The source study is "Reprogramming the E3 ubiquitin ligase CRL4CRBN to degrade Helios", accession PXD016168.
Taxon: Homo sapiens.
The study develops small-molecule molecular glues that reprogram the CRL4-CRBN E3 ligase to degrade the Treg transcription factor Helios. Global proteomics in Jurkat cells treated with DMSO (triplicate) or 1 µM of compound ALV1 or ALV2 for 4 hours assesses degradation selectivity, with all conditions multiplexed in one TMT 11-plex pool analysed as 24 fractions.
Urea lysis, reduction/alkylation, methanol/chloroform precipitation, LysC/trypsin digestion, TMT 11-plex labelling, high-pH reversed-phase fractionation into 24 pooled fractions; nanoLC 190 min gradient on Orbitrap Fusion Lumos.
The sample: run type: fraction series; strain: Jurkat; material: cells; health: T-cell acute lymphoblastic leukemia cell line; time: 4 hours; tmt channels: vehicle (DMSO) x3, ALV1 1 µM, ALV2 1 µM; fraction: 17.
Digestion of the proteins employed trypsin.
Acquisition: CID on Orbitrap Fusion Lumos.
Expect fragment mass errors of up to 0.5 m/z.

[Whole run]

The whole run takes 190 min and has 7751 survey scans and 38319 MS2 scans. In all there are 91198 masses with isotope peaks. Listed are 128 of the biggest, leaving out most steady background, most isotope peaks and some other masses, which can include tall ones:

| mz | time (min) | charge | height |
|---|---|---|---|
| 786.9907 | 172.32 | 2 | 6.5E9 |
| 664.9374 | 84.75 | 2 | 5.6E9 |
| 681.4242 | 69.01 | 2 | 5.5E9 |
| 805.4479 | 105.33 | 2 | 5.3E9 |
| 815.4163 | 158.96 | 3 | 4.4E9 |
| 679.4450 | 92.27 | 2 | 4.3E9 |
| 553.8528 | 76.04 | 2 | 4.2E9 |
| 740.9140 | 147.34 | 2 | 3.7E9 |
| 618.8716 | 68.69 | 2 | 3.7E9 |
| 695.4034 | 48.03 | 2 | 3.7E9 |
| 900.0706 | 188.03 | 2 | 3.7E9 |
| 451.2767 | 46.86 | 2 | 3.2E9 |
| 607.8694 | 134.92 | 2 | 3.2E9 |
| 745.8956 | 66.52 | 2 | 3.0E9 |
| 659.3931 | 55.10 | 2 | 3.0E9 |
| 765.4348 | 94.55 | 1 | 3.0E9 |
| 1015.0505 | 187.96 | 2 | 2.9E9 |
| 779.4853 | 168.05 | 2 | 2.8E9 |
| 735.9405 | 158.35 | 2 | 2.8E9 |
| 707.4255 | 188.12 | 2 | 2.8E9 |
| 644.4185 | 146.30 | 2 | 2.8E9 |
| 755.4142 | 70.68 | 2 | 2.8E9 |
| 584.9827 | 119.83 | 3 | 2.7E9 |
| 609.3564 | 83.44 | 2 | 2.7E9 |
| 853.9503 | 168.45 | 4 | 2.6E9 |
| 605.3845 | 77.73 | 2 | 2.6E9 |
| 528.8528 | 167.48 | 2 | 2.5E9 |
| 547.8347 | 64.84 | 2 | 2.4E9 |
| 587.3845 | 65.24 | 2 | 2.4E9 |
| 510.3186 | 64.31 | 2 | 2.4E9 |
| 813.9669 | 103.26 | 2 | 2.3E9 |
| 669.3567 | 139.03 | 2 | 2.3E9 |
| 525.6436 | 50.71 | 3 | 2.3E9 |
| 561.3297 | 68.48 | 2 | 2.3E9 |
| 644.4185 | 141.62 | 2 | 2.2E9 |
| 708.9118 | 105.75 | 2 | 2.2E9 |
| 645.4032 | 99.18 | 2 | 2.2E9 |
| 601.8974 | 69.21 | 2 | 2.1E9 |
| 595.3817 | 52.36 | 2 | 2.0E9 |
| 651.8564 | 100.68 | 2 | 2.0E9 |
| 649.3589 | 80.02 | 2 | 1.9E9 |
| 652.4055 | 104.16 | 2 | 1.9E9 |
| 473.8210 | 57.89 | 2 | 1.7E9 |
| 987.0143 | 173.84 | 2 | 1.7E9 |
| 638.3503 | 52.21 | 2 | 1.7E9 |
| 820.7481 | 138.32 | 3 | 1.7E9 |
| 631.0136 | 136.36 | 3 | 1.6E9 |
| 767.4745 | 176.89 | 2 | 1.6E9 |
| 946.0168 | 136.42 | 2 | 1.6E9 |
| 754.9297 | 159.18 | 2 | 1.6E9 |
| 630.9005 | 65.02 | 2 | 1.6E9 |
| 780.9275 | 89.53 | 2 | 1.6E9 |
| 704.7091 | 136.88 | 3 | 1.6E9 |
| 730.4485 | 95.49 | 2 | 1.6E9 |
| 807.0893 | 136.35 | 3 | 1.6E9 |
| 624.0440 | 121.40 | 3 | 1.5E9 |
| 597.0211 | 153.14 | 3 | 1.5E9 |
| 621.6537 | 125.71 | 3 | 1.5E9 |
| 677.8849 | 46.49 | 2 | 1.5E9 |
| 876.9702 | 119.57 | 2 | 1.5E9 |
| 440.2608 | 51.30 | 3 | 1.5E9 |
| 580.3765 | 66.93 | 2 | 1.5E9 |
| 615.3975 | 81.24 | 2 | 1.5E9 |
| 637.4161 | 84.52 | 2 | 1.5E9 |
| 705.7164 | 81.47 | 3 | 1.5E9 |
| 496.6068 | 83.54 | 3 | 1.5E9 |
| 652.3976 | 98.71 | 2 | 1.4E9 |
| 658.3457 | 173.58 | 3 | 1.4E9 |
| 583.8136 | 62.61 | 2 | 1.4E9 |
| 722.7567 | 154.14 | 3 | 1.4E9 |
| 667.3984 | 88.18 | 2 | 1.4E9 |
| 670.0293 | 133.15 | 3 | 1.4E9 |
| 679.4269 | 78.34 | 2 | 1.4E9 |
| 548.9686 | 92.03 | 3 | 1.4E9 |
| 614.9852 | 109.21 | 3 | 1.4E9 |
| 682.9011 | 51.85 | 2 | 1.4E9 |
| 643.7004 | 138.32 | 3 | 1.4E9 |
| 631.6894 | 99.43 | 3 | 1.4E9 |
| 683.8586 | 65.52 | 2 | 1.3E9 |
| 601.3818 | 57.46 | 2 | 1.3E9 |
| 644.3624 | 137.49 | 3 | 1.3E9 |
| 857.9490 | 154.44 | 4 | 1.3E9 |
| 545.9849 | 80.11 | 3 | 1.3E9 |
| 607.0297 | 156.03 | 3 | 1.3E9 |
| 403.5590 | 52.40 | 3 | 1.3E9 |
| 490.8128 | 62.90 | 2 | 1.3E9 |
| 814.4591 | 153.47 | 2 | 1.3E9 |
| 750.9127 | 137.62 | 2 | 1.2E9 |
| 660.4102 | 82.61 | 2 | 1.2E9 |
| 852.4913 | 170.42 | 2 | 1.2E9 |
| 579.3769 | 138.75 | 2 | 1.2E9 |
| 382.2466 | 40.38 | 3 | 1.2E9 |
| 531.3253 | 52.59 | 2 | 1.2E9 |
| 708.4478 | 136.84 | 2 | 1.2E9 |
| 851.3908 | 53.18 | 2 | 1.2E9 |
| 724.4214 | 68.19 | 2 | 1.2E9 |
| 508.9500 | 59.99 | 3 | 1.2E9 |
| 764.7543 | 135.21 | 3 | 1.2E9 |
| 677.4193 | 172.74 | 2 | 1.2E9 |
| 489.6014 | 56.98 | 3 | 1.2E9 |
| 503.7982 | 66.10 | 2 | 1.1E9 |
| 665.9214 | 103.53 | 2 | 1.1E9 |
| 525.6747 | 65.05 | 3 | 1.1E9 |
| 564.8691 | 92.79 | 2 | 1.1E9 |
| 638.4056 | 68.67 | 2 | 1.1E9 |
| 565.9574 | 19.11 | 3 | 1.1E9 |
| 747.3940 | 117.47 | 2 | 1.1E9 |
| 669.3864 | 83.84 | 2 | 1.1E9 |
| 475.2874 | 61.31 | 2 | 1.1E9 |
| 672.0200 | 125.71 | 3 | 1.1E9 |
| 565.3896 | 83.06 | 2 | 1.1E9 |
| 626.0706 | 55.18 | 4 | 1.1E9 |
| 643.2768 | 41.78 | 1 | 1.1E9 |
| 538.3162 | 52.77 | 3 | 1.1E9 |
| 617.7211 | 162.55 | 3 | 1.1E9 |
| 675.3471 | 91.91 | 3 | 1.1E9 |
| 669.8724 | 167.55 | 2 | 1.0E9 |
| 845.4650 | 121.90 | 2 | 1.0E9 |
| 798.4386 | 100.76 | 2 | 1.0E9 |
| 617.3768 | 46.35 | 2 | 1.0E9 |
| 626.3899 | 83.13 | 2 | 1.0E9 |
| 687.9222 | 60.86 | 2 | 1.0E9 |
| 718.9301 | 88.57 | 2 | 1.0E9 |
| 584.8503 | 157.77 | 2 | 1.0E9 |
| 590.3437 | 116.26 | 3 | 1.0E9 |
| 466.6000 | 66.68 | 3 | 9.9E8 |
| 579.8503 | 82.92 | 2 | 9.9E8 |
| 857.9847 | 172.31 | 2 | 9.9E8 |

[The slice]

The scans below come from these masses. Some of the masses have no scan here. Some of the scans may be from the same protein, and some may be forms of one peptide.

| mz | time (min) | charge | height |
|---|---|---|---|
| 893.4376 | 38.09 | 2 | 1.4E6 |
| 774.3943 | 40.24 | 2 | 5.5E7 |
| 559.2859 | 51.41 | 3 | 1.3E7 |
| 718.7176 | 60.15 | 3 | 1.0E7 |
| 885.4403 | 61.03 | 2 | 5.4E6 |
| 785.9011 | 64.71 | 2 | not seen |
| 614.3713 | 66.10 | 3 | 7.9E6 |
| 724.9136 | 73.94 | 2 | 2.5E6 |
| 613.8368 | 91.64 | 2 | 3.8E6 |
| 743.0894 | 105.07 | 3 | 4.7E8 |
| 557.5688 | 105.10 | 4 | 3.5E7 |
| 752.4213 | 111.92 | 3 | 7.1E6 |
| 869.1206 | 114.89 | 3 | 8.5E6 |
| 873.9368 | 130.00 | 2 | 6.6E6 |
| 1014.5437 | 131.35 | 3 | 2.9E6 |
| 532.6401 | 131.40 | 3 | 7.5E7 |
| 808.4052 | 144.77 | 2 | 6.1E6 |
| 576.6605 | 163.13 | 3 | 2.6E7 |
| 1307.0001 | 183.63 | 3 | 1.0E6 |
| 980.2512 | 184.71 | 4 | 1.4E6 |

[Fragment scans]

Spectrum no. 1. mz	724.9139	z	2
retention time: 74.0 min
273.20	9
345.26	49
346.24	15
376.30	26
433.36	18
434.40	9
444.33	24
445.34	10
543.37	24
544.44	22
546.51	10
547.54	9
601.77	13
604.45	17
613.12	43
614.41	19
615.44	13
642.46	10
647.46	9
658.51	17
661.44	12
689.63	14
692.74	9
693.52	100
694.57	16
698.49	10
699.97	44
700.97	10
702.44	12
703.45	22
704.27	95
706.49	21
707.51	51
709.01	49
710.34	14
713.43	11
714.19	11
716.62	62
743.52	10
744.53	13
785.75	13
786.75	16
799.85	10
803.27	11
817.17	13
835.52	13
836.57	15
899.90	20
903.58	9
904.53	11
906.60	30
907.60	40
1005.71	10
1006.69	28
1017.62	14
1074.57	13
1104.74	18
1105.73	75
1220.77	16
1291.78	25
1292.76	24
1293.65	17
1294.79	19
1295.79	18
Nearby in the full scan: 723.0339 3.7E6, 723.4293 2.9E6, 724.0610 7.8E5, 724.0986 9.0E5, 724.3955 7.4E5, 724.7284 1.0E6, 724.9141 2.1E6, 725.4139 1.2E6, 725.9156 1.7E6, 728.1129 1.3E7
Peptide candidates:
1. [+229.1629]-N[+0.9840]VVAEC[+57.0215]LGK[+229.1629] 99%
Source protein: Cullin-associated NEDD8-dissociated protein 1 (CAND1, Q86VP6)
Fragment annotation: 345.26: b1 | 376.30: y1 | 433.36: y2 | 444.33: b2 | 543.37: b3 | 546.51: y3 | 614.41: b4 | 706.49: y4 | 743.52: b5 | 835.52: y5 | 903.58: b6 | 906.60: y6 | 1005.71: y7 | 1104.74: y8

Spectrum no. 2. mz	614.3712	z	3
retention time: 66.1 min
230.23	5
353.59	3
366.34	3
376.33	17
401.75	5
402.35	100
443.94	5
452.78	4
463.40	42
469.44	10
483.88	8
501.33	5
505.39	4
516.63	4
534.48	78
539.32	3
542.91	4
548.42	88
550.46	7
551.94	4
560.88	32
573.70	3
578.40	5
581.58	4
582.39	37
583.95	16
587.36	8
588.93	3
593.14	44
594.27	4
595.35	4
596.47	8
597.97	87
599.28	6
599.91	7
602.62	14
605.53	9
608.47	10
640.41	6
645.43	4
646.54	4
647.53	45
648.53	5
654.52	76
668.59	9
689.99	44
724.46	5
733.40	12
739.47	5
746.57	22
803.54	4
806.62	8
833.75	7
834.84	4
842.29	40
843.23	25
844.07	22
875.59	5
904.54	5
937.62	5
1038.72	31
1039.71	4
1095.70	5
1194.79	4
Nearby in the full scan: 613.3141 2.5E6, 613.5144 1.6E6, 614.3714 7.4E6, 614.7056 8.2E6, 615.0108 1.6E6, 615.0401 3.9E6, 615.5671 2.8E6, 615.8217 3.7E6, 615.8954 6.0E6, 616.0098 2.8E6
Peptide candidates:
1. [+229.1629]-K[+229.1629]TDYEVLASK[+229.1629] 99%
Source protein: Diacylglycerol kinase epsilon (DGKE, P52429)
Fragment annotation: 376.33: y1 | 402.35: b3^2+ | 463.40: y2 | 483.88: b4^2+ | 534.48: y3 | 548.42: b5^2+ | 587.36: b1 | 588.93: b6-H2O^2+ | 597.97: b6^2+ | 608.47: precursor-H2O^3+ | 647.53: y4 | 648.53: y4 M+1 | 654.52: b7^2+ | 689.99: b8^2+ | 733.40: b9^2+ | 746.57: y5 | 803.54: b3 | 875.59: y6 | 1038.72: y7 | 1039.71: y7 M+1 | 1095.70: b5 | 1194.79: b6

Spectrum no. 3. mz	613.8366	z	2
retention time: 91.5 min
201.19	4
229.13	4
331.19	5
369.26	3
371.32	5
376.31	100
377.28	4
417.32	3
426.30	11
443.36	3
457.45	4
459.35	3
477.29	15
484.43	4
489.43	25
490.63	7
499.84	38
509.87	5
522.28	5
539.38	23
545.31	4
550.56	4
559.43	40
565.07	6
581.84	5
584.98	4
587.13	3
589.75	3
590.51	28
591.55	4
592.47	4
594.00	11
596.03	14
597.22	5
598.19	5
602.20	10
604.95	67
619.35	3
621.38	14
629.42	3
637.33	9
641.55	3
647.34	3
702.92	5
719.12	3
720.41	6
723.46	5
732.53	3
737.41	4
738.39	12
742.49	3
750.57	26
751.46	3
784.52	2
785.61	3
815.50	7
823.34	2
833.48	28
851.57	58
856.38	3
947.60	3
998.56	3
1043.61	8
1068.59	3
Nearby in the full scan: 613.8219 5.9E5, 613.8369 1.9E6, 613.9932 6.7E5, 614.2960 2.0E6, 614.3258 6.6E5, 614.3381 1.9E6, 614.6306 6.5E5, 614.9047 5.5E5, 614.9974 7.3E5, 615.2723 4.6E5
Peptide candidates:
1. DLFTC[+57.0215]TIK[+229.1629] 99%
Source protein: Cullin-associated NEDD8-dissociated protein 1 (CAND1, Q86VP6)
Fragment annotation: 201.19: a2 | 229.13: b2 | 376.31: y1 or b3 | 426.30: y5^2+ | 459.35: b4-H2O | 477.29: b4 | 489.43: y2 | 499.84: y6^2+ | 590.51: y3 | 591.55: y3 M+1 | 604.95: precursor-H2O^2+ | 619.35: b5-H2O | 637.33: b5 | 720.41: b6-H2O | 732.53: y4-H2O | 738.39: b6 | 750.57: y4 | 751.46: y4 M+1 | 833.48: b7-H2O | 851.57: y5 | 998.56: y6

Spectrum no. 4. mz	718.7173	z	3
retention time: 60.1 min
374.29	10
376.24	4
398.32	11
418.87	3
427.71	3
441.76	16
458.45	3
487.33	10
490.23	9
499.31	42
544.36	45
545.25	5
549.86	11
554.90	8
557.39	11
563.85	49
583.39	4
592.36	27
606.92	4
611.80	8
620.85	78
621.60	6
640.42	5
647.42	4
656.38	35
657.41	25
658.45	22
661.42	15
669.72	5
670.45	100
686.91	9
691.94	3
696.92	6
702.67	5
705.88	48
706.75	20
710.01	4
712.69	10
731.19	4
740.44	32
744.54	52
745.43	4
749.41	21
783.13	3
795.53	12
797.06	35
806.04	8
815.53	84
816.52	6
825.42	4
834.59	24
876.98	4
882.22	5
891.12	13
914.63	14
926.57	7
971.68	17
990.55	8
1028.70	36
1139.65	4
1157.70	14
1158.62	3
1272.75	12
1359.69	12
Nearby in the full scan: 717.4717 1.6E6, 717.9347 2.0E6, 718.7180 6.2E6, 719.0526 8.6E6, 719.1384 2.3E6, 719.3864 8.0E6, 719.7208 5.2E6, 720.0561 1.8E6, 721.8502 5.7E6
Peptide candidates:
1. [+229.1629]-EVVTHSDEGGVASLGLAQR 99%
Source protein: Tastin (TROAP, Q12815)
Fragment annotation: 374.29: y3 | 398.32: b5^2+ | 441.76: b6^2+ | 458.45: b2 | 487.33: y4 | 499.31: b7^2+ | 544.36: y5 | 545.25: y5 M+1 | 557.39: b3 | 563.85: b8^2+ | 583.39: b9-H2O^2+ | 592.36: b9^2+ | 611.80: b10-H2O^2+ | 620.85: b10^2+ | 661.42: b11-H2O^2+ | 670.45: b11^2+ | 696.92: b12-H2O^2+ | 705.88: b12^2+ | 712.69: precursor-H2O^3+ | 744.54: y7 | 745.43: y7 M+1 | 795.53: b5 | 797.06: b14-H2O^2+ | 806.04: b14^2+ | 815.53: y8 | 816.52: y8 M+1 | 834.59: b15^2+ | 882.22: b16-H2O^2+ | 891.12: b16^2+ | 914.63: y9 | 926.57: b17^2+ | 971.68: y10 | 990.55: b18^2+ | 1028.70: y11 | 1139.65: y12-H2O | 1157.70: y12 | 1158.62: y12 M+1 | 1272.75: y13 | 1359.69: y14

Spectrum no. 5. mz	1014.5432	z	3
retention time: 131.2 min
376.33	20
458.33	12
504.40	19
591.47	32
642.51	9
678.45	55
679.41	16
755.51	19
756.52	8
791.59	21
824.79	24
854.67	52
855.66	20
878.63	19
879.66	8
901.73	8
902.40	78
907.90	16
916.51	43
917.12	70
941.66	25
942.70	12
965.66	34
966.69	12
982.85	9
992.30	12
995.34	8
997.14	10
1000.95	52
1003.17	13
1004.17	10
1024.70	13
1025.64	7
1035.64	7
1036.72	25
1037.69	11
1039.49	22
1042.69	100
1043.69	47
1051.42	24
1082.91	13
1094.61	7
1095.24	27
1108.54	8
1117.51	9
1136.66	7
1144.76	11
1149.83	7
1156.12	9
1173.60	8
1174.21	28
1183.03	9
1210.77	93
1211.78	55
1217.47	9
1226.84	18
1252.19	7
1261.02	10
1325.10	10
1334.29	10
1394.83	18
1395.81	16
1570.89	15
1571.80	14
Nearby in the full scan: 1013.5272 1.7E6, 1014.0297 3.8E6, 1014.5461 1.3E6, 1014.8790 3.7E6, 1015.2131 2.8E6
Peptide candidates:
1. [+229.1629]-TPNNVVSTPAPSPDASQLASSLSSQK[+229.1629] 99%
Source protein: LIM domain only protein 7 (LMO7, Q8WWI1)
Fragment annotation: 376.33: y1 | 504.40: y2 | 591.47: y3 | 678.45: y4 | 679.41: y4 M+1 | 755.51: b5 | 756.52: b5 M+1 | 791.59: y5 | 824.79: y14^2+ | 854.67: b6 | 855.66: b6 M+1 | 878.63: y6 | 879.66: y6 M+1 | 916.51: y16^2+ | 941.66: b7 | 942.70: b7 M+1 | 965.66: y7 | 966.69: y7 M+1 | 1000.95: y18^2+ | 1024.70: b8-H2O | 1036.72: y8 | 1037.69: y8 M+1 | 1039.49: b19^2+ | 1042.69: b8 | 1043.69: b8 M+1 | 1051.42: y19^2+ | 1082.91: b20^2+ | 1094.61: y20^2+ | 1149.83: y9 | 1173.60: b22-H2O^2+ | 1183.03: b22^2+ | 1210.77: b10 | 1211.78: b10 M+1 | 1217.47: b23-H2O^2+ | 1394.83: b12 | 1395.81: b12 M+1

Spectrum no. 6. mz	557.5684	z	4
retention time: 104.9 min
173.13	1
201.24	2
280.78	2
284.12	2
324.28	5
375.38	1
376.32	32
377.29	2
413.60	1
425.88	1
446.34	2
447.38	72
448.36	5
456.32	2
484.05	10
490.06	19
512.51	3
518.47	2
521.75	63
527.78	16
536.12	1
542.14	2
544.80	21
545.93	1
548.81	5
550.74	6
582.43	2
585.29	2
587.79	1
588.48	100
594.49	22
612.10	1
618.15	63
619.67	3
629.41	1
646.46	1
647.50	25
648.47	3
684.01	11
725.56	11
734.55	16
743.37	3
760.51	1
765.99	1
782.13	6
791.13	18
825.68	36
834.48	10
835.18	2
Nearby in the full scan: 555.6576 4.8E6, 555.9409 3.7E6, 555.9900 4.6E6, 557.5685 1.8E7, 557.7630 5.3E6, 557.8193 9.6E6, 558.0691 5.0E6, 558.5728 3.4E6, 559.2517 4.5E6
Peptide candidates:
1. [+229.1629]-VAIHEAMEQQTISIAK[+229.1629] 99%
Source protein: DNA replication licensing factor MCM5 (MCM5, P33992)
Fragment annotation: 324.28: y4^2+ | 376.32: y1 | 377.29: y1 M+1 | 447.38: y2 | 448.36: y2 M+1 | 647.50: y4 | 648.47: y4 M+1 | 684.01: b10^2+ | 734.55: b11^2+ | 782.13: b12-H2O^2+ | 791.13: b12^2+ | 825.68: b13-H2O^2+ | 834.48: b13^2+

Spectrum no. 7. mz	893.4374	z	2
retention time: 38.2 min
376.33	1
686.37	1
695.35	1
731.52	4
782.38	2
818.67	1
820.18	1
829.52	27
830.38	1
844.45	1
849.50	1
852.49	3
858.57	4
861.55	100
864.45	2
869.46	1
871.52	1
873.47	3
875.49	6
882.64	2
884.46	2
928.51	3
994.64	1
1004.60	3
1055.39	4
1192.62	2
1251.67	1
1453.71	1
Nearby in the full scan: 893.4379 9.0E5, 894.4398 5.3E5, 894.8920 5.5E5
Peptide candidates:
1. [+229.1629]-AGLGSAGDM[+15.9949]TLSM[+15.9949]TGR 60%
Source protein: Coiled-coil domain-containing protein 9 (CCDC9, Q9Y3X0), if the peptide is right
Fragment annotation: 858.57: b8 | 884.46: precursor-H2O^2+ | 928.51: y8 | 1453.71: b13

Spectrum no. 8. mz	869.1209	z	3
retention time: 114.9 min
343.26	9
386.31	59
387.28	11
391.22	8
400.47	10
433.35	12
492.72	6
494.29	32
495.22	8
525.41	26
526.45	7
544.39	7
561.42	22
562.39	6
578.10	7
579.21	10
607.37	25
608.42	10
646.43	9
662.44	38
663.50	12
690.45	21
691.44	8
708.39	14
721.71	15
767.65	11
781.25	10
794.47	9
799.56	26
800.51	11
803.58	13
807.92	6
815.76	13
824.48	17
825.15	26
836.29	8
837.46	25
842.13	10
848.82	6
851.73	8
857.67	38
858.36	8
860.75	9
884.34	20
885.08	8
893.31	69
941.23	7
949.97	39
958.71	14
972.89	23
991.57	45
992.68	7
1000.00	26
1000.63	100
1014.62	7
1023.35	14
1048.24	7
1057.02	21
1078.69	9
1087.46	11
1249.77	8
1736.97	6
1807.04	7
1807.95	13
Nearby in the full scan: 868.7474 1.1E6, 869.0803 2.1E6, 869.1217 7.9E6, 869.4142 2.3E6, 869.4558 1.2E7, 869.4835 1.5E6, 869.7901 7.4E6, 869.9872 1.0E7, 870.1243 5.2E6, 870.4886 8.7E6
Peptide candidates:
1. [+229.1629]-LC[+47.9847]LTLHNNEGSYLAHTQGK[+229.1629] 85%
Source protein: Splicing factor 3A subunit 2 (SF3A2, Q15428)
Fragment annotation: 343.26: b1 | 400.47: y5^2+ | 433.35: y2 | 494.29: b2 | 495.22: b2 M+1 | 544.39: y3-NH3 | 561.42: y3 | 562.39: y3 M+1 | 607.37: b3 | 608.42: b3 M+1 | 662.44: y4 | 663.50: y4 M+1 | 690.45: b4-H2O | 691.44: b4-H2O M+1 | 708.39: b4 | 767.65: y12^2+ | 799.56: y5 | 800.51: y5 M+1 | 803.58: b5-H2O or b12-NH3^2+ | 824.48: y13^2+ | 893.31: y14^2+ | 949.97: y15^2+ | 972.89: b15^2+ | 1000.00: y16^2+ | 1023.35: b16^2+ | 1057.02: y17^2+ | 1087.46: b17^2+ | 1807.04: b14

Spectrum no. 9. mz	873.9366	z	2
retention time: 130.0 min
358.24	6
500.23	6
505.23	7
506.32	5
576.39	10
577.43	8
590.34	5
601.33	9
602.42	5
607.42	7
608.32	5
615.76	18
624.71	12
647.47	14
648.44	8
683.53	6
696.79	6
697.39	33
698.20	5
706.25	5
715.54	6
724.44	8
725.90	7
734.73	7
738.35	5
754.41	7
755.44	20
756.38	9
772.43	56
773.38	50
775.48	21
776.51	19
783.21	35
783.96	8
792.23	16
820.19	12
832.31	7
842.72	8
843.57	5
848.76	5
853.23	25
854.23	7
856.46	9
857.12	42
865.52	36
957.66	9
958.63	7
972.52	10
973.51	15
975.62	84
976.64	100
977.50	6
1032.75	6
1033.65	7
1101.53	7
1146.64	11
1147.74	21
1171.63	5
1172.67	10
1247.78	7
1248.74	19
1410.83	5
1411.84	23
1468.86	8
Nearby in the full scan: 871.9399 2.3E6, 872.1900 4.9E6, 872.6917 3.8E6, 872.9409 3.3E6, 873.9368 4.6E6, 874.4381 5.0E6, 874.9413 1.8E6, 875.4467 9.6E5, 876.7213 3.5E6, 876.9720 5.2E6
Peptide candidates:
1. [+229.1629]-QFAAQTVGNTYGNF 99%
Source protein: UBX domain-containing protein 4 (UBXN4, Q92575)
Fragment annotation: 358.24: b1 | 500.23: y4 | 505.23: b2 | 576.39: b3 | 601.33: y5 | 647.47: b4 | 697.39: y6-H2O | 698.20: y6-H2O M+1 | 715.54: y6 | 754.41: y7-H2O | 755.44: y7-NH3 | 756.38: y7-NH3 M+1 | 772.43: y7 | 775.48: b5 | 957.66: b7-H2O | 972.52: y9 | 975.62: b7 | 1032.75: b8 | 1146.64: b9 | 1171.63: y11 | 1247.78: b10 | 1410.83: b11

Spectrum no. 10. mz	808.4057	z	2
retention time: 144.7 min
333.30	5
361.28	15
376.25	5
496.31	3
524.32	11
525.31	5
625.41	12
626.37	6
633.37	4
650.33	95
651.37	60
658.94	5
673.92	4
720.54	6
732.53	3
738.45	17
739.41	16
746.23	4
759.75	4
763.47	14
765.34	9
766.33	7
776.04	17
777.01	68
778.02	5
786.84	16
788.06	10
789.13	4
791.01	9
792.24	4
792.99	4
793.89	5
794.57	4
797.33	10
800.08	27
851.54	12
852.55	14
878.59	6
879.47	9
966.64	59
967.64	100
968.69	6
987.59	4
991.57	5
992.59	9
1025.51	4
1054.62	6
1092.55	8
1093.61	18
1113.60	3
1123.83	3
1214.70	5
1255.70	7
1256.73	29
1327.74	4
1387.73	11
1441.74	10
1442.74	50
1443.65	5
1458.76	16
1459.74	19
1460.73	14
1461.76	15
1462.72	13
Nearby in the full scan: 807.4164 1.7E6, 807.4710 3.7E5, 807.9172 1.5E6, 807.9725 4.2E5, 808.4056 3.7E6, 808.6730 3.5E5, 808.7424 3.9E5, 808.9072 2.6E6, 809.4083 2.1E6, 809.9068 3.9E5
Peptide candidates:
1. [+229.1629]-MYTLLDSC[+57.0215]LDR 99%
Source protein: Cullin-associated NEDD8-dissociated protein 1 (CAND1, Q86VP6)
Fragment annotation: 333.30: a1 | 361.28: b1 | 524.32: b2 | 525.31: b2 M+1 | 625.41: b3 | 626.37: b3 M+1 | 633.37: y5-NH3 | 650.33: y5 | 720.54: b4-H2O | 738.45: b4 | 765.34: y6 | 851.54: b5 | 878.59: y7 | 966.64: b6 | 991.57: y8 | 1025.51: a7 | 1092.55: y9 | 1255.70: y10 | 1441.74: b10

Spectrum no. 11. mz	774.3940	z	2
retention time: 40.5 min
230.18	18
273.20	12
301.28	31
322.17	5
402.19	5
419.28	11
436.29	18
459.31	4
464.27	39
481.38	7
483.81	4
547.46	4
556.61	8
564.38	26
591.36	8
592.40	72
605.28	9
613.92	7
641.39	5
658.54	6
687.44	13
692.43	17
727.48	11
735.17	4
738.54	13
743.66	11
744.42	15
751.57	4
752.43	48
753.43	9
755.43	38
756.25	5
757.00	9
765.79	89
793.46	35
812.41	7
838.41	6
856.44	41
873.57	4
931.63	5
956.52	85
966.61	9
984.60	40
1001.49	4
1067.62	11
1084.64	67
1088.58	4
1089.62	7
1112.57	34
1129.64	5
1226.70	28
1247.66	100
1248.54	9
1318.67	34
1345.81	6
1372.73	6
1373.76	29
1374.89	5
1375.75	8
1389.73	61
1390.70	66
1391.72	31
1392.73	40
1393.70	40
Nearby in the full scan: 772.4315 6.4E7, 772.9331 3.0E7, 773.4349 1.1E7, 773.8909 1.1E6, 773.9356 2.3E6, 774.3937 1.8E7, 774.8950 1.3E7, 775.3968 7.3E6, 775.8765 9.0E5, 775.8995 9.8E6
Peptide candidates:
1. [+229.1629]-AYQYTQQNFR 99%
Source protein: GTPase IMAP family member 6 (GIMAP6, Q6P9H5)
Fragment annotation: 273.20: a1 | 301.28: b1 | 322.17: y2 | 419.28: y3-NH3 | 436.29: y3 | 464.27: b2 | 547.46: y4-NH3 | 564.38: y4 or a3 | 592.40: b3 | 692.43: y5 | 727.48: a4 | 738.54: b4-NH3 | 755.43: b4 | 756.25: b4 M+1 | 765.79: precursor-H2O^2+ | 793.46: y6 | 838.41: b5-H2O | 856.44: b5 | 956.52: y7 | 966.61: b6-H2O | 984.60: b6 | 1067.62: y8-NH3 | 1084.64: y8 | 1112.57: b7 | 1226.70: b8 | 1247.66: y9 | 1248.54: y9 M+1 | 1345.81: a9 | 1373.76: b9 | 1374.89: b9 M+1

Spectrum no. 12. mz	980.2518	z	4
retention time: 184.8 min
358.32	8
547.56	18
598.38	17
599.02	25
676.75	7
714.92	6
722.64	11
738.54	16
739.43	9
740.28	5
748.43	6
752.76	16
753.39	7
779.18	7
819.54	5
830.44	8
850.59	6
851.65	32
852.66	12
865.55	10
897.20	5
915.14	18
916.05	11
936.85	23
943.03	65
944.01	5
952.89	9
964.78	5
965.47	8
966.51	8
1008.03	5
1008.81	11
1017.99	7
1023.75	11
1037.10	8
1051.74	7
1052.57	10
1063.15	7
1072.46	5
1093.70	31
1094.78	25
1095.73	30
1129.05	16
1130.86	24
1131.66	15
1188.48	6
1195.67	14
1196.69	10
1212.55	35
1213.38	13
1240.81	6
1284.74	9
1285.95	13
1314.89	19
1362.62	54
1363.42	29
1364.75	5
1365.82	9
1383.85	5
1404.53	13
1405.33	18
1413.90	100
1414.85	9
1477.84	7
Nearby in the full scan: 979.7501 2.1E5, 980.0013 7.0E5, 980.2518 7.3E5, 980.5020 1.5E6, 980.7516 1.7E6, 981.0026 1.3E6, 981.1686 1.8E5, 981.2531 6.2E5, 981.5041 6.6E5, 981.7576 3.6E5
Peptide candidates:
1. [+229.1629]-QPPWLNQPTGFYASSSVQDFSRPPPQLVSTSNR 99%
Source protein: LIM domain only protein 7 (LMO7, Q8WWI1)
Fragment annotation: 358.32: b1 | 598.38: y11^2+ | 676.75: y12^2+ | 738.54: b4 | 739.43: b4 M+1 | 851.65: b5 | 852.66: b5 M+1 | 915.14: y16^2+ | 964.78: y17^2+ | 965.47: b6 | 1008.03: y18^2+ | 1051.74: y19^2+ | 1093.70: b7 | 1094.78: b7 M+1 | 1130.86: y21^2+ | 1195.67: y11 | 1196.69: y11 M+1 | 1212.55: y22^2+ | 1240.81: b20^2+ | 1285.95: y23^2+ | 1362.62: b22^2+ | 1364.75: y25^2+ | 1404.53: y26-H2O^2+

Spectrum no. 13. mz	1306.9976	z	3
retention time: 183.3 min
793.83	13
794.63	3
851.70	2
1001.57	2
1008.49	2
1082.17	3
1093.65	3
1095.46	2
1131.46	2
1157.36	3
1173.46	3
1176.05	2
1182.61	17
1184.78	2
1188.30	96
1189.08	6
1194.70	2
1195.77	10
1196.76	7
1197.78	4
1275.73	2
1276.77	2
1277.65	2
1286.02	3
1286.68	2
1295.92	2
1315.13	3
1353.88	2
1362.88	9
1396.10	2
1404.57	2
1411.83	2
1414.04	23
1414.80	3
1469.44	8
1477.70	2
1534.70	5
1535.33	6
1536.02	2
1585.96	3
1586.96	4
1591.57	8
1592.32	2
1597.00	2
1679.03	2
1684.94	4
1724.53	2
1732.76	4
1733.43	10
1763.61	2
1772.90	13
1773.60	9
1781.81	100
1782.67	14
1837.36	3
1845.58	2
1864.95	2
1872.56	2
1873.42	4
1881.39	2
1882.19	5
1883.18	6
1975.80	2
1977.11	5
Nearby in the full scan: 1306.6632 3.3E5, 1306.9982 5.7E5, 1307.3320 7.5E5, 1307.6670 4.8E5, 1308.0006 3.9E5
Peptide candidates:
1. [+229.1629]-QPPWLNQPTGFYASSSVQ[+0.9840]DFSRPPPQLVSTSNR 30%
2. [+229.1629]-QPPWLNQPTGFYASSSVQDFSRPPPQLVSTSN[+0.9840]R 20%
3. [+229.1629]-QPPWLNQPTGFYASSSVQDFSRPPPQ[+0.9840]LVSTSNR 10%
Positional isomers that this scan does not fully resolve.
Source protein: LIM domain only protein 7 (LMO7, Q8WWI1), if the peptide is right
Fragment annotation for the leading candidate: 793.83: y14^2+ | 1001.57: y9 | 1093.65: b7 | 1188.30: y32^3+ | 1195.77: y11 | 1196.76: y11 M+1 | 1275.73: b21-H2O^2+ | 1362.88: b22^2+ | 1414.04: y26^2+ | 1534.70: y28^2+ | 1585.96: y14 | 1591.57: y29^2+ | 1732.76: y31^2+ | 1781.81: y32^2+

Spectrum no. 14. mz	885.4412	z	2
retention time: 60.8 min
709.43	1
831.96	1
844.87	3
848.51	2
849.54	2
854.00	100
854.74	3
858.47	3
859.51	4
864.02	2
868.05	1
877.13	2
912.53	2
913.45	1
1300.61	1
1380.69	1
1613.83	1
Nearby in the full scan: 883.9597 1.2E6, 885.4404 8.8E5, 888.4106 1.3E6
Peptide candidates:
1. [+229.1629]-AGLGSAGDM[+15.9949]TLSMTGR 30%
2. [+229.1629]-AGLGSAGDMTLSM[+15.9949]TGR 25%
Positional isomers that this scan does not fully resolve.
Source protein: Coiled-coil domain-containing protein 9 (CCDC9, Q9Y3X0), if the peptide is right
Fragment annotation for the leading candidate: 858.47: b8

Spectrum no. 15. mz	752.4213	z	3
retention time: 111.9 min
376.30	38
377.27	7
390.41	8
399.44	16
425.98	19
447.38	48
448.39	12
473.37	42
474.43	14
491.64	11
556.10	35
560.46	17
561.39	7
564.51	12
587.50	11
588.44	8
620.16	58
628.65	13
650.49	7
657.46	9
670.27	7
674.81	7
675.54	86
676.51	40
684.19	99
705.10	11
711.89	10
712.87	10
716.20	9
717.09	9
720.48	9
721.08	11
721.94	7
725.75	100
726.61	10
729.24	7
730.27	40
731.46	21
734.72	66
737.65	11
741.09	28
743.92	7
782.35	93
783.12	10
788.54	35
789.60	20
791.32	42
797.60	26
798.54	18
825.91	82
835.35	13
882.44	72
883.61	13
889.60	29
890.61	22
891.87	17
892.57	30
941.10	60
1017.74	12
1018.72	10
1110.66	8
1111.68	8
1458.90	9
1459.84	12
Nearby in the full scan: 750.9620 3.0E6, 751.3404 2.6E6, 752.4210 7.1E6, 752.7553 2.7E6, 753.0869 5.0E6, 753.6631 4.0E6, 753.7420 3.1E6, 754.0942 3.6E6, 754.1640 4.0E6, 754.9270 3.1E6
Compared with scan 6, the neutral mass is about 28.00 Da heavier. Shared peaks include that scan's b10^2+, b11^2+, b12^2+, y1 and y2. Shifted by that mass: that scan's y4 to 675.54.
Peptide candidates:
1. [+229.1629]-VAIHEAMEQQTIS[+27.9949]IAK[+229.1629] 90%
Source protein: DNA replication licensing factor MCM5 (MCM5, P33992)
Fragment annotation: 376.30: y1 | 377.27: y1 M+1 | 390.41: b5^2+ | 425.98: b6^2+ | 447.38: y2 | 448.39: y2 M+1 | 491.64: b7^2+ | 556.10: b8^2+ | 560.46: y3 | 561.39: y3 M+1 | 564.51: y8-H2O^2+ | 620.16: b9^2+ | 650.49: b4 | 657.46: y4-H2O | 674.81: b10-H2O^2+ | 675.54: y4 | 676.51: y4 M+1 | 684.19: b10^2+ | 734.72: b11^2+ | 788.54: y5 | 789.60: y5 M+1 | 791.32: b12^2+ | 889.60: y6 | 1017.74: y7 | 1110.66: b8 | 1459.84: y11-NH3

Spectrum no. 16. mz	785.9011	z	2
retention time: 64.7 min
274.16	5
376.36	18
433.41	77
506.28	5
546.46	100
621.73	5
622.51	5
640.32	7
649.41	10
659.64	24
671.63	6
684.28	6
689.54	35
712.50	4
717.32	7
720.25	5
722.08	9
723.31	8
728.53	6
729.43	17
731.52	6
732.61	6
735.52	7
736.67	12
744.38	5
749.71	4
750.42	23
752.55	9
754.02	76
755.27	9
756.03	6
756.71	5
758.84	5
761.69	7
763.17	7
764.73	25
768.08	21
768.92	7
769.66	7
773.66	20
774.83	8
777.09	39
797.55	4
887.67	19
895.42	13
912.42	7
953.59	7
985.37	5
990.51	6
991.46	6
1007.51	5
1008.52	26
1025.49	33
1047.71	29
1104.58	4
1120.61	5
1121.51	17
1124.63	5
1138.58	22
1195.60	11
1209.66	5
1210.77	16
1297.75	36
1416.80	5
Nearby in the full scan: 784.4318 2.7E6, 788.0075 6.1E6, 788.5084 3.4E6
Peptide candidates:
1. IC[+57.0215]SYC[+57.0215]NNILGK[+229.1629] 99%
Source protein: LIM domain only protein 7 (LMO7, Q8WWI1)
Fragment annotation: 274.16: b2 | 376.36: y1 | 433.41: y2 | 506.28: b4-H2O | 546.46: y3 | 649.41: y9^2+ | 659.64: y4 | 684.28: b5 | 729.43: y10^2+ | 773.66: y5 | 774.83: y5 M+1 | 777.09: precursor-H2O^2+ | 887.67: y6 | 895.42: b7-NH3 | 912.42: b7 | 1007.51: b8-H2O | 1008.52: b8-NH3 | 1025.49: b8 | 1047.71: y7 | 1120.61: b9-H2O | 1121.51: b9-NH3 | 1138.58: b9 | 1195.60: b10 | 1210.77: y8 | 1297.75: y9

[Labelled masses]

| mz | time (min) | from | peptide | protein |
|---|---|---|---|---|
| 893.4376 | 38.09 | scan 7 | [+229.1629]-AGLGSAGDM[+15.9949]TLSM[+15.9949]TGR (uncertain) | CCDC9, if the peptide is right |
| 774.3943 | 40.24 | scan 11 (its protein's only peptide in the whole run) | [+229.1629]-AYQYTQQNFR | GIMAP6 (rests on one peptide) |
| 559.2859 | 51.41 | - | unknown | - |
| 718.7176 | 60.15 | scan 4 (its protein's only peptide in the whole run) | [+229.1629]-EVVTHSDEGGVASLGLAQR | TROAP (rests on one peptide) |
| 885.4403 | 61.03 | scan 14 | [+229.1629]-AGLGSAGDM[+15.9949]TLSMTGR (only a guess) | CCDC9, if the peptide is right |
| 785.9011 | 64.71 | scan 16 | IC[+57.0215]SYC[+57.0215]NNILGK[+229.1629] | LMO7 |
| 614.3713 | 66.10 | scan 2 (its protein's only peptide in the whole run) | [+229.1629]-K[+229.1629]TDYEVLASK[+229.1629] | DGKE (rests on one peptide) |
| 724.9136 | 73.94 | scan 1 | [+229.1629]-N[+0.9840]VVAEC[+57.0215]LGK[+229.1629] | CAND1 |
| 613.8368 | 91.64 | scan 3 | DLFTC[+57.0215]TIK[+229.1629] | CAND1 |
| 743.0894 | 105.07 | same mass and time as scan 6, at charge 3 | [+229.1629]-VAIHEAMEQQTISIAK[+229.1629] | MCM5 |
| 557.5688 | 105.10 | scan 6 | [+229.1629]-VAIHEAMEQQTISIAK[+229.1629] | MCM5 |
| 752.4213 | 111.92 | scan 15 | [+229.1629]-VAIHEAMEQQTIS[+27.9949]IAK[+229.1629] | MCM5 |
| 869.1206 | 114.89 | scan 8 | [+229.1629]-LC[+47.9847]LTLHNNEGSYLAHTQGK[+229.1629] | SF3A2 |
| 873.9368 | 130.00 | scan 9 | [+229.1629]-QFAAQTVGNTYGNF | UBXN4 |
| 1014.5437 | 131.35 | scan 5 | [+229.1629]-TPNNVVSTPAPSPDASQLASSLSSQK[+229.1629] | LMO7 |
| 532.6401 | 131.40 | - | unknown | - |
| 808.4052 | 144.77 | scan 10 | [+229.1629]-MYTLLDSC[+57.0215]LDR | CAND1 |
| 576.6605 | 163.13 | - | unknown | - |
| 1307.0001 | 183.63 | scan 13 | [+229.1629]-QPPWLNQPTGFYASSSVQ[+0.9840]DFSRPPPQLVSTSNR (only a guess) | LMO7, if the peptide is right |
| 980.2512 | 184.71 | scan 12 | [+229.1629]-QPPWLNQPTGFYASSSVQDFSRPPPQLVSTSNR | LMO7 |

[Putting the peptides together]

- Scans 1, 3 and 10: 3 peptides of Cullin-associated NEDD8-dissociated protein 1 (CAND1, Q86VP6). These scans cover residues 567-574, 949-957 and 1089-1099 of its 1230 residues.
- Scans 5, 12 and 16: 3 peptides of LIM domain only protein 7 (LMO7, Q8WWI1). These scans cover residues 949-974, 1524-1556 and 1613-1623 of its 1683 residues. Scan 13 may belong here too.